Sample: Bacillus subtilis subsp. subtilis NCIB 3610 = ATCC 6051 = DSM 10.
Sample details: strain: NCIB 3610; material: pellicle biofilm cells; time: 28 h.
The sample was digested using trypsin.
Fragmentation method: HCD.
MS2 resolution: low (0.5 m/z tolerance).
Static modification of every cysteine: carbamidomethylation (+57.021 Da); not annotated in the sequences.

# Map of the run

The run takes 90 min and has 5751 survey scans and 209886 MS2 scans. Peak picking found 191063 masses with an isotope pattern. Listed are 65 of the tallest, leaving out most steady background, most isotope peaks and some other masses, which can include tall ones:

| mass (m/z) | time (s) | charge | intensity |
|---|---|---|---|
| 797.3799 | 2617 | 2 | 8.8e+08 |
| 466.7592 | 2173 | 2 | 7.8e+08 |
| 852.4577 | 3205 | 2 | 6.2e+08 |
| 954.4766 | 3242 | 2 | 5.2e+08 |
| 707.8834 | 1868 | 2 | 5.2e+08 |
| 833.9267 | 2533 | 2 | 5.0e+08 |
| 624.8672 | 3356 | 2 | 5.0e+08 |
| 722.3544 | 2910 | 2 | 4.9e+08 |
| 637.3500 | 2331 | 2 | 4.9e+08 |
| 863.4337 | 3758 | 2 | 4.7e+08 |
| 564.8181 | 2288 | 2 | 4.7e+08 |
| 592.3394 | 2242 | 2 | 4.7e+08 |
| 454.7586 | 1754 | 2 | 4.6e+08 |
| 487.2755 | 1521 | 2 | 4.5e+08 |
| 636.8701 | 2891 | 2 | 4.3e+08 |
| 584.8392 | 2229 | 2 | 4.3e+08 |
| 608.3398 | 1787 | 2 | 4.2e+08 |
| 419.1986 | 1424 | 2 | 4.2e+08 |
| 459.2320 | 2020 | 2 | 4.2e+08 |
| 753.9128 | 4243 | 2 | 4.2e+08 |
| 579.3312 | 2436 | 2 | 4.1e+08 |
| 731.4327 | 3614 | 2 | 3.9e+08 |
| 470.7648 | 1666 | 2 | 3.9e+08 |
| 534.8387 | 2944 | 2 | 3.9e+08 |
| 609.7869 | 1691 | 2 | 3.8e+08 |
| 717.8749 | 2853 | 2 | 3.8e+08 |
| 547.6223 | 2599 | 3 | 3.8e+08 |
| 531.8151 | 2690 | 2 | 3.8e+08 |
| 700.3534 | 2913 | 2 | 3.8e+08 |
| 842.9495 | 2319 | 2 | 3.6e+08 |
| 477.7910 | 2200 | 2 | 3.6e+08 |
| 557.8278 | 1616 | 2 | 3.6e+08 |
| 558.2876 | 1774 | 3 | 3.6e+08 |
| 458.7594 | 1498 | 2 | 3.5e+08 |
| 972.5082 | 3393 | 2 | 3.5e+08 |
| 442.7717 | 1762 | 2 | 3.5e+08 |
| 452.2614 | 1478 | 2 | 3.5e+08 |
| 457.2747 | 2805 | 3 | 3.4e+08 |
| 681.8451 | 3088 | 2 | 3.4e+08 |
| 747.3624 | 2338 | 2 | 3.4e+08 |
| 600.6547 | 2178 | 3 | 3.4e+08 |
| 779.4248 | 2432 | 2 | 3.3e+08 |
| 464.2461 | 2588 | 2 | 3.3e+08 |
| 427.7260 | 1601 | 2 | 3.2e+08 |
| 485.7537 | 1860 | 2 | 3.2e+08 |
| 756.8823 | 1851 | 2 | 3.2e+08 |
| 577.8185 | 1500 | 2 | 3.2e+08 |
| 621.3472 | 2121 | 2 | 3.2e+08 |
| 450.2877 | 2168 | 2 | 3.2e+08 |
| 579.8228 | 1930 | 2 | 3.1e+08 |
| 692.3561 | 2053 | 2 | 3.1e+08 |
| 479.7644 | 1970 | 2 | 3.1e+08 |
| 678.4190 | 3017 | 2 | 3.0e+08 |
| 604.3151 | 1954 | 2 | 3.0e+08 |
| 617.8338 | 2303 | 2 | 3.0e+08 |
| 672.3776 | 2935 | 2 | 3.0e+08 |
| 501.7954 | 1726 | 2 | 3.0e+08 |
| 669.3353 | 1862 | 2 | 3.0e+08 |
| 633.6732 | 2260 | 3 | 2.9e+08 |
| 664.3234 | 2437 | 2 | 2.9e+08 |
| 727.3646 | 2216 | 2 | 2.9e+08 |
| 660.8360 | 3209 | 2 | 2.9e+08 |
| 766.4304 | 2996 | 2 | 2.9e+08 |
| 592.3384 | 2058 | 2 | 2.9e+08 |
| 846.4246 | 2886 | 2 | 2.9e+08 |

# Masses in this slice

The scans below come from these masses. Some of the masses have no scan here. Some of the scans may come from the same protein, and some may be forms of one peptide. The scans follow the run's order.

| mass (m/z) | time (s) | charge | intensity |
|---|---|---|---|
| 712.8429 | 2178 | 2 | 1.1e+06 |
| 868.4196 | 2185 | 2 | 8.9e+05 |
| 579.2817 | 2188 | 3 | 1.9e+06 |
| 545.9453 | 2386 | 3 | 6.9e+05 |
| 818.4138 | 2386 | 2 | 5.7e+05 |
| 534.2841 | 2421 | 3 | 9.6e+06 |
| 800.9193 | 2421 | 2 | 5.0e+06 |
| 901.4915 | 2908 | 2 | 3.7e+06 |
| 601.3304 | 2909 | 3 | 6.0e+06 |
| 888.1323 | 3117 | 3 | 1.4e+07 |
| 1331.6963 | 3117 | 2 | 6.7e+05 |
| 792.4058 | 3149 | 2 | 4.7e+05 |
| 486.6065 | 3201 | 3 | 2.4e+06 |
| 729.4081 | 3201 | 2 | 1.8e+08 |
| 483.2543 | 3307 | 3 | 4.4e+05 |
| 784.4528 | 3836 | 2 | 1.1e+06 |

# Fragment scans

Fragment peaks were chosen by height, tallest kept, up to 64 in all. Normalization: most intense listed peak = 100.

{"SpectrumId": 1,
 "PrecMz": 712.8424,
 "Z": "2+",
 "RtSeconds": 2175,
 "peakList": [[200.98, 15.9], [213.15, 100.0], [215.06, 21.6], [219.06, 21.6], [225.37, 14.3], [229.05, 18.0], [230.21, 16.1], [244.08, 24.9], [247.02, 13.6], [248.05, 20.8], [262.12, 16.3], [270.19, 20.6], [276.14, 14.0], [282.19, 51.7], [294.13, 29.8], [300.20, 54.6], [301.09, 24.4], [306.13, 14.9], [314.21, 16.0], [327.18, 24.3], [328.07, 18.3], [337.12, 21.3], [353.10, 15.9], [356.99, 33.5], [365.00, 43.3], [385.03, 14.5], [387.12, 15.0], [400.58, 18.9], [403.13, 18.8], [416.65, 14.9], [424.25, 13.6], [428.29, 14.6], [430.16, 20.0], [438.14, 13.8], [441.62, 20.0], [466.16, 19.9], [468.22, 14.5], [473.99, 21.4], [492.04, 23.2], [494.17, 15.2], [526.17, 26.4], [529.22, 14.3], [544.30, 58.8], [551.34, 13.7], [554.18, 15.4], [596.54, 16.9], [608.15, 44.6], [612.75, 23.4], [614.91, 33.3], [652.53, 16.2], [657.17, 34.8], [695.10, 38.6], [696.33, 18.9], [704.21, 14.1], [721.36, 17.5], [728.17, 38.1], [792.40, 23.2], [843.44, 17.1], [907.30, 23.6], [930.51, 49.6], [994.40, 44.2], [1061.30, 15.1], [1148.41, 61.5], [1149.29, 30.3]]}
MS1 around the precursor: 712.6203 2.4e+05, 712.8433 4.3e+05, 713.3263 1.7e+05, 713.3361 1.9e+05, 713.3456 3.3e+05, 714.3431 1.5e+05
Suggested sequence: VISMSDAINEAM(ox)K (0.99)
Source protein: Acetoin:2,6-dichlorophenolindophenol oxidoreductase subunit beta (acoB, O34591)
Peak identities:
- 213.15: b2
- 276.14: y2-H2O
- 282.19: b3-H2O
- 294.13: y2
- 300.20: b3
- 365.00: y3
- 403.13: a4
- 494.17: y4
- 608.15: y5
- 721.36: y6
- 792.40: y7
- 907.30: y8
- 994.40: y9

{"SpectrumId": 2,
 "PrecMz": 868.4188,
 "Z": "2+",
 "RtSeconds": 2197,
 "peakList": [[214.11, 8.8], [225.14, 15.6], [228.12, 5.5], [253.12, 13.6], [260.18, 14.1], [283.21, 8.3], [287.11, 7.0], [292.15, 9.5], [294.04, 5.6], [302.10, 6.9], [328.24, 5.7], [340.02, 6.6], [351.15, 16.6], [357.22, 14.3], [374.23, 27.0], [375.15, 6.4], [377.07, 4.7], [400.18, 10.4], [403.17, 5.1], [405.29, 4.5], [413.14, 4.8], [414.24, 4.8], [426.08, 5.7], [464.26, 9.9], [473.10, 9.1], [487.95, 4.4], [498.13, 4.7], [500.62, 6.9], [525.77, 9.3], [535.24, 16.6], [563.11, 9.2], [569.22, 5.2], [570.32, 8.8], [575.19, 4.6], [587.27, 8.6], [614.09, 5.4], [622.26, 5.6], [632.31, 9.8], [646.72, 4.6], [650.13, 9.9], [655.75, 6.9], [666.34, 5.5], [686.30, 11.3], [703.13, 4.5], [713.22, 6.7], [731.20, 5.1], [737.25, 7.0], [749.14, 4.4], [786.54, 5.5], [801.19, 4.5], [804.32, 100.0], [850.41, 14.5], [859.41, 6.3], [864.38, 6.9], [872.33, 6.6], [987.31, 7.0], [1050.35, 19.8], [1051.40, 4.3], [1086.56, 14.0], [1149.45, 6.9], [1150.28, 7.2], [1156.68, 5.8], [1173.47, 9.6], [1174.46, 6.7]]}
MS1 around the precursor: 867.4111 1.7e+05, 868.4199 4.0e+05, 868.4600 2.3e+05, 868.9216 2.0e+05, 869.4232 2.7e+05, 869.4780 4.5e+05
Suggested sequence: YFDHSVDADVNVNLK (0.99)
Source protein: Ribosome hibernation promotion factor (yvyD, P28368)
Peak identities:
- 260.18: y2
- 357.22: y3-NH3
- 374.23: y3
- 375.15: y3+i
- 426.08: b3
- 473.10: y4
- 525.77: b9^2
- 563.11: b4
- 569.22: y5-H2O
- 570.32: y5-NH3
- 587.27: y5
- 622.26: a5
- 632.31: b11^2 or b5-H2O
- 650.13: b5
- 655.75: y12^2
- 686.30: y6
- 713.22: y13^2
- 731.20: b6-H2O
- 749.14: b6
- 859.41: precursor-H2O^2
- 864.38: b7
- 872.33: y8
- 1050.35: b9
- 1051.40: b9+i
- 1086.56: y10
- 1149.45: b10
- 1173.47: y11
- 1174.46: y11+i

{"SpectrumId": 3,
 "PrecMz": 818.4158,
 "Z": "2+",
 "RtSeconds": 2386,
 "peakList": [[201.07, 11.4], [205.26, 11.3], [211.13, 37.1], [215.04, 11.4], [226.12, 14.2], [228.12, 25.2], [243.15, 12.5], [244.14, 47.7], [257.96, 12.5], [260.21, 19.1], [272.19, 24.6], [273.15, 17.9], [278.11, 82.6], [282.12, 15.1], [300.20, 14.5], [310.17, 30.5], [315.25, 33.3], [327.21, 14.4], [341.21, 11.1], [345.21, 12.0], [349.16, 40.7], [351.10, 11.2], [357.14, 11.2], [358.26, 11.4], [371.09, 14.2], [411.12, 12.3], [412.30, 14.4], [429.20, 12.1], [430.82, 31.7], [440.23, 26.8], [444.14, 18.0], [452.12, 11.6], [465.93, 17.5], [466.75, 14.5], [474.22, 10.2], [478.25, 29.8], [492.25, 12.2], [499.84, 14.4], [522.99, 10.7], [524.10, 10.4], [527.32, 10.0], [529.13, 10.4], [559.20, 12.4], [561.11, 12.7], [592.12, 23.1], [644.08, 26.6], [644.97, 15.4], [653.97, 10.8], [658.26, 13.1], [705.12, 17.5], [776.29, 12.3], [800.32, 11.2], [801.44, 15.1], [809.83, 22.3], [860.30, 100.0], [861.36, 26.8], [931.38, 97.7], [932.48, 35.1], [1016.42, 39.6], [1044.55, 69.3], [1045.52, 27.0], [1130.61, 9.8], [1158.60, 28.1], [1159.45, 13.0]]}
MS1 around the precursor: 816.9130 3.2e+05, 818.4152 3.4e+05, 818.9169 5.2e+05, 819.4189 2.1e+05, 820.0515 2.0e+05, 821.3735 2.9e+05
Suggested sequence: ARVISMSDAINEAMK (0.99)
Source protein: Acetoin:2,6-dichlorophenolindophenol oxidoreductase subunit beta (acoB, O34591)
Peak identities:
- 211.13: b2-NH3
- 228.12: b2
- 260.21: y2-H2O
- 278.11: y2
- 310.17: b3-NH3
- 327.21: b3
- 349.16: y3
- 412.30: a4
- 430.82: b8^2
- 440.23: b4
- 478.25: y4
- 527.32: b5
- 592.12: y5
- 658.26: b6
- 776.29: y7
- 860.30: b8
- 861.36: b8+i
- 931.38: b9
- 932.48: b9+i
- 1044.55: b10
- 1045.52: b10+i
- 1130.61: a11
- 1158.60: b11
- 1159.45: b11+i

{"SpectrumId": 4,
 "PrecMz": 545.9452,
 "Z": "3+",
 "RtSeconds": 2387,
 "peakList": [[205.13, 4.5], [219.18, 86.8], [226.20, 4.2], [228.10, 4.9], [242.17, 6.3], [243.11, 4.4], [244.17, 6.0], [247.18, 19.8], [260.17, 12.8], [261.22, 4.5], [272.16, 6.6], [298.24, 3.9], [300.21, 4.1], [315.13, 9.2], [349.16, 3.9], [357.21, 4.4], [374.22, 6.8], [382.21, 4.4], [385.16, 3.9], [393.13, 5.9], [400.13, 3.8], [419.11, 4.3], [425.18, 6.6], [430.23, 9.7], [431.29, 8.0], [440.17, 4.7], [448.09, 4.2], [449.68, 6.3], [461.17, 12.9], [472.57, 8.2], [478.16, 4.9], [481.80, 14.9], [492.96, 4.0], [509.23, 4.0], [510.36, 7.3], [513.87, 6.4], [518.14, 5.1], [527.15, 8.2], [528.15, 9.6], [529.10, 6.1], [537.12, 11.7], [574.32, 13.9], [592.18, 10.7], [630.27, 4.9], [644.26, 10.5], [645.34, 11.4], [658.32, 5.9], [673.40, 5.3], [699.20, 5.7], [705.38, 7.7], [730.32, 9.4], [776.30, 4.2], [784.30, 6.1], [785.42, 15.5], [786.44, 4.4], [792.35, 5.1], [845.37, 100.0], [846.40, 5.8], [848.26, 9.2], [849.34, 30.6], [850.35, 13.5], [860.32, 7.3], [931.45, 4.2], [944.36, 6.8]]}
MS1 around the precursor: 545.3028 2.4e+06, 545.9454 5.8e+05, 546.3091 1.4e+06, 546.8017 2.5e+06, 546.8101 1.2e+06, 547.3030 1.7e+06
Same neutral mass as scan 3, in a different charge state and at about the same time. Shared peaks include that scan's b5, b6, b8, b9, y3, y4, y5 and y7.
Suggested sequence: ARVISMSDAINEAMK (0.99)
Source protein: Acetoin:2,6-dichlorophenolindophenol oxidoreductase subunit beta (acoB, O34591)
Peak identities:
- 228.10: b2
- 260.17: y2-H2O
- 349.16: y3
- 440.17: b4
- 461.17: y4-NH3
- 478.16: y4
- 509.23: b5-H2O
- 527.15: b5
- 574.32: y5-H2O
- 592.18: y5
- 644.26: b12^2
- 658.32: b6
- 705.38: y6
- 776.30: y7
- 860.32: b8
- 931.45: b9

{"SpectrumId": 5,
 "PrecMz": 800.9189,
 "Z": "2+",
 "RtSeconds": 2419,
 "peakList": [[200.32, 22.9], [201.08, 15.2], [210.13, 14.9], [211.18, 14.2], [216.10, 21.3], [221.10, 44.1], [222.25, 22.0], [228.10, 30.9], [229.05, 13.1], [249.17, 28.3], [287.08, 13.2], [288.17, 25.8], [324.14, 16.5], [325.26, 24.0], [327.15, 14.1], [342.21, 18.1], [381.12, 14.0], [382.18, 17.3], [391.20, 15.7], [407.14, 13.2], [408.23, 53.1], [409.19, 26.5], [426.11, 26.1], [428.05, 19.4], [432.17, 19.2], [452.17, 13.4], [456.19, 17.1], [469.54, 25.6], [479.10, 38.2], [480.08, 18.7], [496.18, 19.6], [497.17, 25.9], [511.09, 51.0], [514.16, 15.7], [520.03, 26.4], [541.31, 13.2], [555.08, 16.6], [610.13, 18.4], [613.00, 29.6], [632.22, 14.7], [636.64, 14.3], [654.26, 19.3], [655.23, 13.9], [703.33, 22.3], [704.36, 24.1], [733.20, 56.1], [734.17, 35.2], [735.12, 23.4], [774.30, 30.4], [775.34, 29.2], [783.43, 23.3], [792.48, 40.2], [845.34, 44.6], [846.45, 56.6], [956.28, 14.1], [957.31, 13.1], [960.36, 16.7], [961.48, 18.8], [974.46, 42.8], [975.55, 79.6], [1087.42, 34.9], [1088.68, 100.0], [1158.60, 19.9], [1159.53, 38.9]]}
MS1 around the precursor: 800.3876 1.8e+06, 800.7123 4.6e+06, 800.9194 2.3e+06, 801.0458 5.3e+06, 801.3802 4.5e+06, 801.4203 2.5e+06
Suggested sequence: QVNTALEAAAQLSER (0.99)
Source protein: Acetoin:2,6-dichlorophenolindophenol oxidoreductase subunit beta (acoB, O34591)
Peak identities:
- 210.13: b2-H2O
- 228.10: b2
- 287.08: y2-NH3
- 324.14: b3-H2O
- 342.21: b3
- 391.20: y3
- 426.11: b4-NH3
- 496.18: b5-H2O
- 497.17: b5-NH3
- 514.16: b5
- 610.13: b6-NH3
- 632.22: y5
- 703.33: y6
- 774.30: y7
- 845.34: y8
- 974.46: y9
- 1087.42: y10
- 1158.60: y11

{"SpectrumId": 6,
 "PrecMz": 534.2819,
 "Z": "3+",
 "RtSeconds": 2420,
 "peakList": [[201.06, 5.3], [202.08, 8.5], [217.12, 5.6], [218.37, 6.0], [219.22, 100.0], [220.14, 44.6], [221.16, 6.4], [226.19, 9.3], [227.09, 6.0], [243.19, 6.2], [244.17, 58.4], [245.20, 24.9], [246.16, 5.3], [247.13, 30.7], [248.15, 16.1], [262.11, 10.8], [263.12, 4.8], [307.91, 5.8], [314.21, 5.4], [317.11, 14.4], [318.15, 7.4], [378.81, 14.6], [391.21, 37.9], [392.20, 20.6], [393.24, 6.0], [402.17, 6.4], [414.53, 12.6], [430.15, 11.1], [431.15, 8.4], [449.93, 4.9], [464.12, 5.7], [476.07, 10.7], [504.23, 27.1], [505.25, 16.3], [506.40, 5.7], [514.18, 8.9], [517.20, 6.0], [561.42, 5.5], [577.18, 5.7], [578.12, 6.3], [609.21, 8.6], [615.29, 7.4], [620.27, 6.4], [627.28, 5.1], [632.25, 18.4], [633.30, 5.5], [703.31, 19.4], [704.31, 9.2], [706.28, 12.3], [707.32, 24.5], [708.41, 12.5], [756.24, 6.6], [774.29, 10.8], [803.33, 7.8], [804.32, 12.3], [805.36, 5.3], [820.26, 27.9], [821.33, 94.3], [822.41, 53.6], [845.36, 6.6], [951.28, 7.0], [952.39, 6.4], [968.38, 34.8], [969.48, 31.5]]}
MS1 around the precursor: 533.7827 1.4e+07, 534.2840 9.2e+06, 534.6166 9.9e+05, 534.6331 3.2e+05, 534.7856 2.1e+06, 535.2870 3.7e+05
The same neutral mass as scan 5, in a different charge state and at about the same time. Shared peaks include that scan's b5, y3, y5, y6, y7 and y8.
Suggested sequence: QVNTALEAAAQLSER (0.99)
Source protein: Acetoin:2,6-dichlorophenolindophenol oxidoreductase subunit beta (acoB, O34591)
Peak identities:
- 378.81: b7^2 or y7-H2O^2
- 391.21: y3
- 449.93: b9^2
- 504.23: y4
- 514.18: b5
- 609.21: b6-H2O
- 615.29: y5-NH3
- 627.28: b6
- 632.25: y5
- 633.30: y5+i
- 703.31: y6
- 704.31: y6+i
- 774.29: y7
- 845.36: y8

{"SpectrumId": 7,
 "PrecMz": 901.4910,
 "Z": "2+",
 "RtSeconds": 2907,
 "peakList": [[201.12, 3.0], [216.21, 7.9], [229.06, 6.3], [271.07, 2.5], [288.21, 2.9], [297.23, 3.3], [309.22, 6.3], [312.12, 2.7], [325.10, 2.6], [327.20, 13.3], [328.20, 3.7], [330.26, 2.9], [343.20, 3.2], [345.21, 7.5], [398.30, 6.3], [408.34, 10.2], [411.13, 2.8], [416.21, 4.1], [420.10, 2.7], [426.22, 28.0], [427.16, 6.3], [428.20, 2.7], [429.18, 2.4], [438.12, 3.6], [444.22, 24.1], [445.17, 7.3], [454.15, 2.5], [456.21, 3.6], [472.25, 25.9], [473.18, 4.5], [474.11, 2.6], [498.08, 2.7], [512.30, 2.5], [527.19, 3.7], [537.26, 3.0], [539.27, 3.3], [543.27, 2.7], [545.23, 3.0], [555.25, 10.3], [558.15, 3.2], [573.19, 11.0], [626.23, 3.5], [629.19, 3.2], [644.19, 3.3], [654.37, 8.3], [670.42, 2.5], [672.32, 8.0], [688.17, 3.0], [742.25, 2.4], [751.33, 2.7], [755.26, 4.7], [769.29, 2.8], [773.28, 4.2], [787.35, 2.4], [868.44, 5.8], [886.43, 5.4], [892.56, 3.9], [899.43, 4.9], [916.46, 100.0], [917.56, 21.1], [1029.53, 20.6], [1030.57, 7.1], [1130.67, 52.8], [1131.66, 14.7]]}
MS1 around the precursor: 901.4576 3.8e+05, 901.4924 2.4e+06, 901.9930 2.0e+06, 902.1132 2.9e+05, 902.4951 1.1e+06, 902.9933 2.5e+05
Suggested sequence: ESKVEVTIPMTDLALR (0.99)
Source protein: Ribosome hibernation promotion factor (yvyD, P28368)
Peak identities:
- 288.21: y2
- 327.20: b3-H2O
- 345.21: b3
- 416.21: a4
- 426.22: b4-H2O
- 444.22: b4
- 445.17: b4+i
- 472.25: y4
- 473.18: y4+i
- 545.23: a5
- 555.25: b5-H2O
- 573.19: b5
- 654.37: b6-H2O
- 670.42: y6-H2O
- 672.32: b6
- 773.28: b7
- 868.44: b8-H2O
- 886.43: b8
- 899.43: y8-NH3
- 916.46: y8
- 917.56: y8+i
- 1029.53: y9
- 1030.57: y9+i
- 1130.67: y10
- 1131.66: y10+i

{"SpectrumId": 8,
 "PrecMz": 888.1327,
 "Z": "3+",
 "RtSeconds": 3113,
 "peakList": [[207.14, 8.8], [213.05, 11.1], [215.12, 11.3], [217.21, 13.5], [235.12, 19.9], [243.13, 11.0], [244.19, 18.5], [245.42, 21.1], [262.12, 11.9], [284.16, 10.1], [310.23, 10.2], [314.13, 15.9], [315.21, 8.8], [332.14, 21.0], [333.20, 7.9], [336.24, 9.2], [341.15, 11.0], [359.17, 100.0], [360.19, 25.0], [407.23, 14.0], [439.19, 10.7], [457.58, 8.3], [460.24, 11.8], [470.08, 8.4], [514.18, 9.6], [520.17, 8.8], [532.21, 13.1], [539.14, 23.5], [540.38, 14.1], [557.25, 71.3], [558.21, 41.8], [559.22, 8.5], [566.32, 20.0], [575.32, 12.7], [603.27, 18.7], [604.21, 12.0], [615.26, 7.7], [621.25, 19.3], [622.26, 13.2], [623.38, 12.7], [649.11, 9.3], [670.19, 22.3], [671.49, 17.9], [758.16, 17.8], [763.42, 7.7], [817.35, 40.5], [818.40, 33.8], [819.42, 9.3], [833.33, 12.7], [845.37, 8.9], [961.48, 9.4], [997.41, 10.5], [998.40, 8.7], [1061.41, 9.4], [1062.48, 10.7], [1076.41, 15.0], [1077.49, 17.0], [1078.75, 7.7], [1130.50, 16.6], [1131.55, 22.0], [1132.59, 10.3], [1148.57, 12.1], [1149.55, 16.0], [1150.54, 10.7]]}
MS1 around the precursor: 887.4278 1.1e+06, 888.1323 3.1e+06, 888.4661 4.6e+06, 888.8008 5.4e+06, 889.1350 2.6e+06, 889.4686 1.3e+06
Suggested sequence: ITAPHTPVPFSPVLEDQYLPTPDK (0.99)
Source protein: Acetoin:2,6-dichlorophenolindophenol oxidoreductase subunit beta (acoB, O34591)
Peak identities:
- 215.12: b2
- 262.12: y2
- 341.15: y3-H2O
- 359.17: y3
- 360.19: y3+i
- 460.24: y4
- 520.17: b5
- 557.25: y5
- 603.27: b6-H2O or y10^2
- 615.26: b12-NH3^2
- 621.25: b6
- 670.19: y6
- 758.16: y13^2
- 817.35: b8
- 833.33: y7
- 961.48: y8
- 997.41: b18^2
- 1061.41: b10
- 1076.41: y9
- 1130.50: b11-H2O
- 1148.57: b11

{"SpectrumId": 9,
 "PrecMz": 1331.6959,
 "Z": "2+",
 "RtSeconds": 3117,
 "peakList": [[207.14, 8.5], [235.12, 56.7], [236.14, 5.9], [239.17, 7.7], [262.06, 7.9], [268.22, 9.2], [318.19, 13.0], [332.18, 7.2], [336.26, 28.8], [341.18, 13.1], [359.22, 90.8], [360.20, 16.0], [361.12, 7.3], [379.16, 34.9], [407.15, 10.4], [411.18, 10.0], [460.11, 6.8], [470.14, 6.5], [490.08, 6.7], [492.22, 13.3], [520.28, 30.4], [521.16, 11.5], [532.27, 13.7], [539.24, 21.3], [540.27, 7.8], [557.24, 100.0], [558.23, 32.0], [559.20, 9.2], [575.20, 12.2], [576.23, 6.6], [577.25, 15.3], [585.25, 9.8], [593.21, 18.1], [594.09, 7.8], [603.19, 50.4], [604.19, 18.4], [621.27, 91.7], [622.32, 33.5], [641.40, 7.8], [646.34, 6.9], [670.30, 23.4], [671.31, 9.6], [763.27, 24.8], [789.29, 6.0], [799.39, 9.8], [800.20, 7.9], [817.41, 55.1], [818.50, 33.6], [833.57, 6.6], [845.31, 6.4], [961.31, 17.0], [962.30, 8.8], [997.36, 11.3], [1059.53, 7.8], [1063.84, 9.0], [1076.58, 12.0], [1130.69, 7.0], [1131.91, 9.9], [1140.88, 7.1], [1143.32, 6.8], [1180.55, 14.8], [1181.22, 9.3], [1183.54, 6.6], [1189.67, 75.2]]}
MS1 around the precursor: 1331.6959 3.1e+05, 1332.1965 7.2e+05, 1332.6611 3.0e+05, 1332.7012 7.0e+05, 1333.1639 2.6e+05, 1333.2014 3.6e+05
The same neutral mass as scan 8, in a different charge state and at about the same time. Shared peaks include scan 8's y2, y3, y4, y5, y6, y7, y8 and y9.
Suggested sequence: ITAPHTPVPFSPVLEDQYLPTPDK (0.98)
Source protein: Acetoin:2,6-dichlorophenolindophenol oxidoreductase subunit beta (acoB, O34591)
Peak identities:
- 262.06: y2
- 268.22: b3-H2O
- 341.18: y3-H2O
- 359.22: y3
- 360.20: y3+i
- 460.11: y4
- 492.22: a5
- 520.28: b5
- 521.16: b5+i
- 539.24: y5-H2O
- 557.24: y5
- 558.23: y5+i
- 593.21: a6
- 603.19: b6-H2O
- 604.19: b6-H2O+i
- 621.27: b6
- 622.32: b6+i
- 670.30: y6
- 671.31: y6+i
- 789.29: a8
- 799.39: b8-H2O
- 817.41: b8
- 818.50: b8+i
- 833.57: y7
- 961.31: y8
- 962.30: y8+i
- 1059.53: y9-NH3
- 1076.58: y9
- 1130.69: b11-H2O

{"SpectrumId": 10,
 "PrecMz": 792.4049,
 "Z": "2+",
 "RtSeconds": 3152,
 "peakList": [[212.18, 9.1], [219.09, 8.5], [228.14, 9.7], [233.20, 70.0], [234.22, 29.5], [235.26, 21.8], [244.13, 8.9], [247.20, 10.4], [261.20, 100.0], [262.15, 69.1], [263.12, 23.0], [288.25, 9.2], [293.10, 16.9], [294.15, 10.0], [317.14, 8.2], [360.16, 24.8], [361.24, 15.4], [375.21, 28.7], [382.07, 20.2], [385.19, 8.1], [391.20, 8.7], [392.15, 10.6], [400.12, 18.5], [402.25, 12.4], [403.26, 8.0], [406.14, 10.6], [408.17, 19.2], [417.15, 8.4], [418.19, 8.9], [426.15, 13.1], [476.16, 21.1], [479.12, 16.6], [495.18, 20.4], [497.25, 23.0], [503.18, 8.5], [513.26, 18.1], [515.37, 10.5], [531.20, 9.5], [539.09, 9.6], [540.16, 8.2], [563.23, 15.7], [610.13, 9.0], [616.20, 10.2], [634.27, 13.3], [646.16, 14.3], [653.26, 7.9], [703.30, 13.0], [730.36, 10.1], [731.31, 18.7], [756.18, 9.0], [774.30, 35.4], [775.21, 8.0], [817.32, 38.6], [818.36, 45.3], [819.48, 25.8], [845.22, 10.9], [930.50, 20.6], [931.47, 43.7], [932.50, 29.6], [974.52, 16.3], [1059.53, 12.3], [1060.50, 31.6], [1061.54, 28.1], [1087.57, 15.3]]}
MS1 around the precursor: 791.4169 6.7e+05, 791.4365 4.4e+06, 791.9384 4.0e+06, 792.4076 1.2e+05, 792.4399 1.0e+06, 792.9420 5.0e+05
Relative to scan 5, this peptide measures about 17.03 Da lighter. Shared peaks include that scan's y3, y6, y7, y9 and y10. Shifted by that mass: that scan's b5 to 497.25.
Suggested sequence: (pyro)-QVNTALEAAAQLSER (0.90)
Source protein: Acetoin:2,6-dichlorophenolindophenol oxidoreductase subunit beta (acoB, O34591)
Peak identities:
- 391.20: y3
- 408.17: b4-H2O
- 426.15: b4
- 497.25: b5
- 610.13: b6
- 703.30: y6
- 774.30: y7
- 775.21: y7+i
- 974.52: y9
- 1087.57: y10

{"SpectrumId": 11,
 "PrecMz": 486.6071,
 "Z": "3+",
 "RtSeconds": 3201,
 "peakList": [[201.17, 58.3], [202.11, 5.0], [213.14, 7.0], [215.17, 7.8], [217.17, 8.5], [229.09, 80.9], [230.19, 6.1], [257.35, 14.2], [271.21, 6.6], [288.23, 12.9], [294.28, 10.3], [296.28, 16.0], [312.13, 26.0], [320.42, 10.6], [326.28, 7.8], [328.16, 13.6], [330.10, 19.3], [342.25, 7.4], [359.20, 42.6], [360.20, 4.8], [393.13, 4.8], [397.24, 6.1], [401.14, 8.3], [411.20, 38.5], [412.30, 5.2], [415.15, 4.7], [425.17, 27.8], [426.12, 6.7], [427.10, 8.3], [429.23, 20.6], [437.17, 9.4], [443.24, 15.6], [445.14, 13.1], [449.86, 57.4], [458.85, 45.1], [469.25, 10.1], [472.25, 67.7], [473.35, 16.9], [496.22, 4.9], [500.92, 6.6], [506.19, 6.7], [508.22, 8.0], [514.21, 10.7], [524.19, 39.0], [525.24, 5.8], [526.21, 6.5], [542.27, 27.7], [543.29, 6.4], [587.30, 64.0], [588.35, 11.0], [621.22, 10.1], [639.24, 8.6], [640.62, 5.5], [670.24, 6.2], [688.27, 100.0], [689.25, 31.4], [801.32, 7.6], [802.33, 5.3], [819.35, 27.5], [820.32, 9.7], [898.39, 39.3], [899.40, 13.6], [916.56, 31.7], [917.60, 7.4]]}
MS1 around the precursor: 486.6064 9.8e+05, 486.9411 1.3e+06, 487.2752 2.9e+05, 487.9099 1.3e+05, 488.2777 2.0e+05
Against scan 7, this peptide measures about 344.17 Da lighter. Recurring here: that scan's y2, y4 and y8. Shifted by that mass: that scan's b5 to 229.09 (b2 here), b6 to 328.16 (b3 here), b7 to 429.23 (b4 here), b8 to 542.27 (b5 here).
Suggested sequence: VEVTIPMTDLALR (0.99)
Source protein: Ribosome hibernation promotion factor (yvyD, P28368)
Peak identities:
- 201.17: a2
- 229.09: b2
- 271.21: y2-NH3
- 288.23: y2
- 294.28: y5^2
- 320.42: b6^2
- 328.16: b3
- 342.25: y3-NH3
- 359.20: y3
- 360.20: y3+i
- 401.14: y7-H2O^2 or a4
- 411.20: b4-H2O
- 412.30: b4-H2O+i
- 429.23: b4
- 458.85: y8^2
- 472.25: y4
- 473.35: y4+i
- 542.27: b5
- 543.29: b5+i
- 587.30: y5
- 588.35: y5+i
- 639.24: b6
- 688.27: y6
- 689.25: y6+i
- 819.35: y7
- 820.32: y7+i
- 916.56: y8
- 917.60: y8+i

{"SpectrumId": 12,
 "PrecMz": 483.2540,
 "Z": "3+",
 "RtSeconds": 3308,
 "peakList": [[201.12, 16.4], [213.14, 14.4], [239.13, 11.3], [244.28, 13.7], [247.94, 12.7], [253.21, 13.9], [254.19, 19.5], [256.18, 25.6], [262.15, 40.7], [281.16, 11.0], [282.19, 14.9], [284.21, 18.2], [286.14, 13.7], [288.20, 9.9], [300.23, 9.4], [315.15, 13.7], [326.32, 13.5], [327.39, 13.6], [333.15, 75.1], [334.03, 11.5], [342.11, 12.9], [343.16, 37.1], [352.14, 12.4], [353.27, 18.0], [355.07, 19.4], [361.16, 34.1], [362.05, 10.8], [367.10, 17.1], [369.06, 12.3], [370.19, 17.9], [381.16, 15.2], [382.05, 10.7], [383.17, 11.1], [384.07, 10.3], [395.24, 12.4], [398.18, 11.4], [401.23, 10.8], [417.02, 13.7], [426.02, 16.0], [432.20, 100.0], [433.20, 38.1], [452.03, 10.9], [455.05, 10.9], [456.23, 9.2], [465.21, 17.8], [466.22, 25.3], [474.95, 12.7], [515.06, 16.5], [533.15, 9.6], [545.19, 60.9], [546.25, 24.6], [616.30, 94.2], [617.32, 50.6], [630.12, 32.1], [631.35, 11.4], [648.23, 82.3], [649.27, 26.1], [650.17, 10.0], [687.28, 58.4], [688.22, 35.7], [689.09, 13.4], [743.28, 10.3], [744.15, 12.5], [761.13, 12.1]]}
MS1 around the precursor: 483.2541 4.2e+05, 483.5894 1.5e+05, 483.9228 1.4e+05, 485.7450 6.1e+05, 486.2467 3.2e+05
Suggested sequence: CSIATDIAALVADK (0.50); CSIATDIAAIVADK (0.50)
Source protein: Acetoin:2,6-dichlorophenolindophenol oxidoreductase subunit beta (acoB, O34591)
Peak identities, assuming the first:
- 262.15: y2
- 315.15: y3-H2O
- 333.15: y3
- 343.16: b3-H2O
- 361.16: b3
- 362.05: b3+i
- 381.16: b7^2
- 432.20: y4 or b4
- 533.15: b5
- 545.19: y5
- 546.25: y5+i
- 616.30: y6
- 617.32: y6+i
- 648.23: b6
- 649.27: b6+i
- 687.28: y7

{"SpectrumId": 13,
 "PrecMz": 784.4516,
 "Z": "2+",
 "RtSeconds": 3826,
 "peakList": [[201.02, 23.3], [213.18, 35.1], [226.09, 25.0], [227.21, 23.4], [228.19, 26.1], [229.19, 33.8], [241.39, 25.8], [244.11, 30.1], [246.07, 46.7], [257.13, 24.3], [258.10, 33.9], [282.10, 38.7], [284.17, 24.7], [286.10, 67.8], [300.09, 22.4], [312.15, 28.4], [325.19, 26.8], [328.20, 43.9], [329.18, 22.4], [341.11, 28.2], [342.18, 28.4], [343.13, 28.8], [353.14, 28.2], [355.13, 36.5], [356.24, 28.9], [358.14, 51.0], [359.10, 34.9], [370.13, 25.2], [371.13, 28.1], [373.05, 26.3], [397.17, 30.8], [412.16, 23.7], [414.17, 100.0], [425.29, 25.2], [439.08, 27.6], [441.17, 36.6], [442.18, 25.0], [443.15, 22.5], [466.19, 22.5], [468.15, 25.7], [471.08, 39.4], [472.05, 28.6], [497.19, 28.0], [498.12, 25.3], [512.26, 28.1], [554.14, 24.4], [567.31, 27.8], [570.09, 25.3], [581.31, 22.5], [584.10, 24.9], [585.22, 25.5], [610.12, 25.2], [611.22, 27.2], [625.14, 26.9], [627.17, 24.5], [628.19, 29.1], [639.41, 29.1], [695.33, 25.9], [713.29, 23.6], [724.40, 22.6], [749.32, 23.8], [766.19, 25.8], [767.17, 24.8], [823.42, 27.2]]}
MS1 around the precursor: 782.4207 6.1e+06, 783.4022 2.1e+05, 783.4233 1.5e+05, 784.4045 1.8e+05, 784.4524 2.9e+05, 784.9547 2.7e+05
Suggested sequence: IVSVTLELLGEPALN (0.90)
Source protein: Acetoin:2,6-dichlorophenolindophenol oxidoreductase subunit beta (acoB, O34591)
Peak identities:
- 213.18: b2
- 246.07: y2
- 282.10: b3-H2O
- 300.09: b3
- 371.13: a4
- 414.17: y4
- 713.29: y7
- 724.40: b7-H2O

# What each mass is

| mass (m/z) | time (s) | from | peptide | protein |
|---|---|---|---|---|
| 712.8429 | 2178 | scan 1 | VISMSDAINEAM(ox)K | acoB |
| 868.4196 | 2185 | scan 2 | YFDHSVDADVNVNLK | yvyD |
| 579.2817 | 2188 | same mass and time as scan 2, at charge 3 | YFDHSVDADVNVNLK | yvyD |
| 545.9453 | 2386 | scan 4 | ARVISMSDAINEAMK | acoB |
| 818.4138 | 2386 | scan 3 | ARVISMSDAINEAMK | acoB |
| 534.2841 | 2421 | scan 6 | QVNTALEAAAQLSER | acoB |
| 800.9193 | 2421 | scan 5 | QVNTALEAAAQLSER | acoB |
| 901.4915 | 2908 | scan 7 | ESKVEVTIPMTDLALR | yvyD |
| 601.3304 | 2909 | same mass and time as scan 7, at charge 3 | ESKVEVTIPMTDLALR | yvyD |
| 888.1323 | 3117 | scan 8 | ITAPHTPVPFSPVLEDQYLPTPDK | acoB |
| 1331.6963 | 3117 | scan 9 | ITAPHTPVPFSPVLEDQYLPTPDK | acoB |
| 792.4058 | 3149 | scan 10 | (pyro)-QVNTALEAAAQLSER | acoB |
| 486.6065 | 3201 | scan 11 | VEVTIPMTDLALR | yvyD |
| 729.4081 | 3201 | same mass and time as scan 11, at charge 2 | VEVTIPMTDLALR | yvyD |
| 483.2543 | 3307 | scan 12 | CSIATDIAALVADK (I or L uncertain) | acoB |
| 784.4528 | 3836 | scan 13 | IVSVTLELLGEPALN | acoB |

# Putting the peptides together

- Scans 1, 3, 4, 5, 6, 8, 9, 10, 12 and 13: 6 peptides of Acetoin:2,6-dichlorophenolindophenol oxidoreductase subunit beta (acoB, O34591). These scans cover residues 2-16, 225-239, 279-292 and 304-342 of its 342 residues.
- Scans 2, 7 and 11: 3 peptides of Ribosome hibernation promotion factor (yvyD, P28368). These scans cover residues 30-44 and 50-65 of its 189 residues.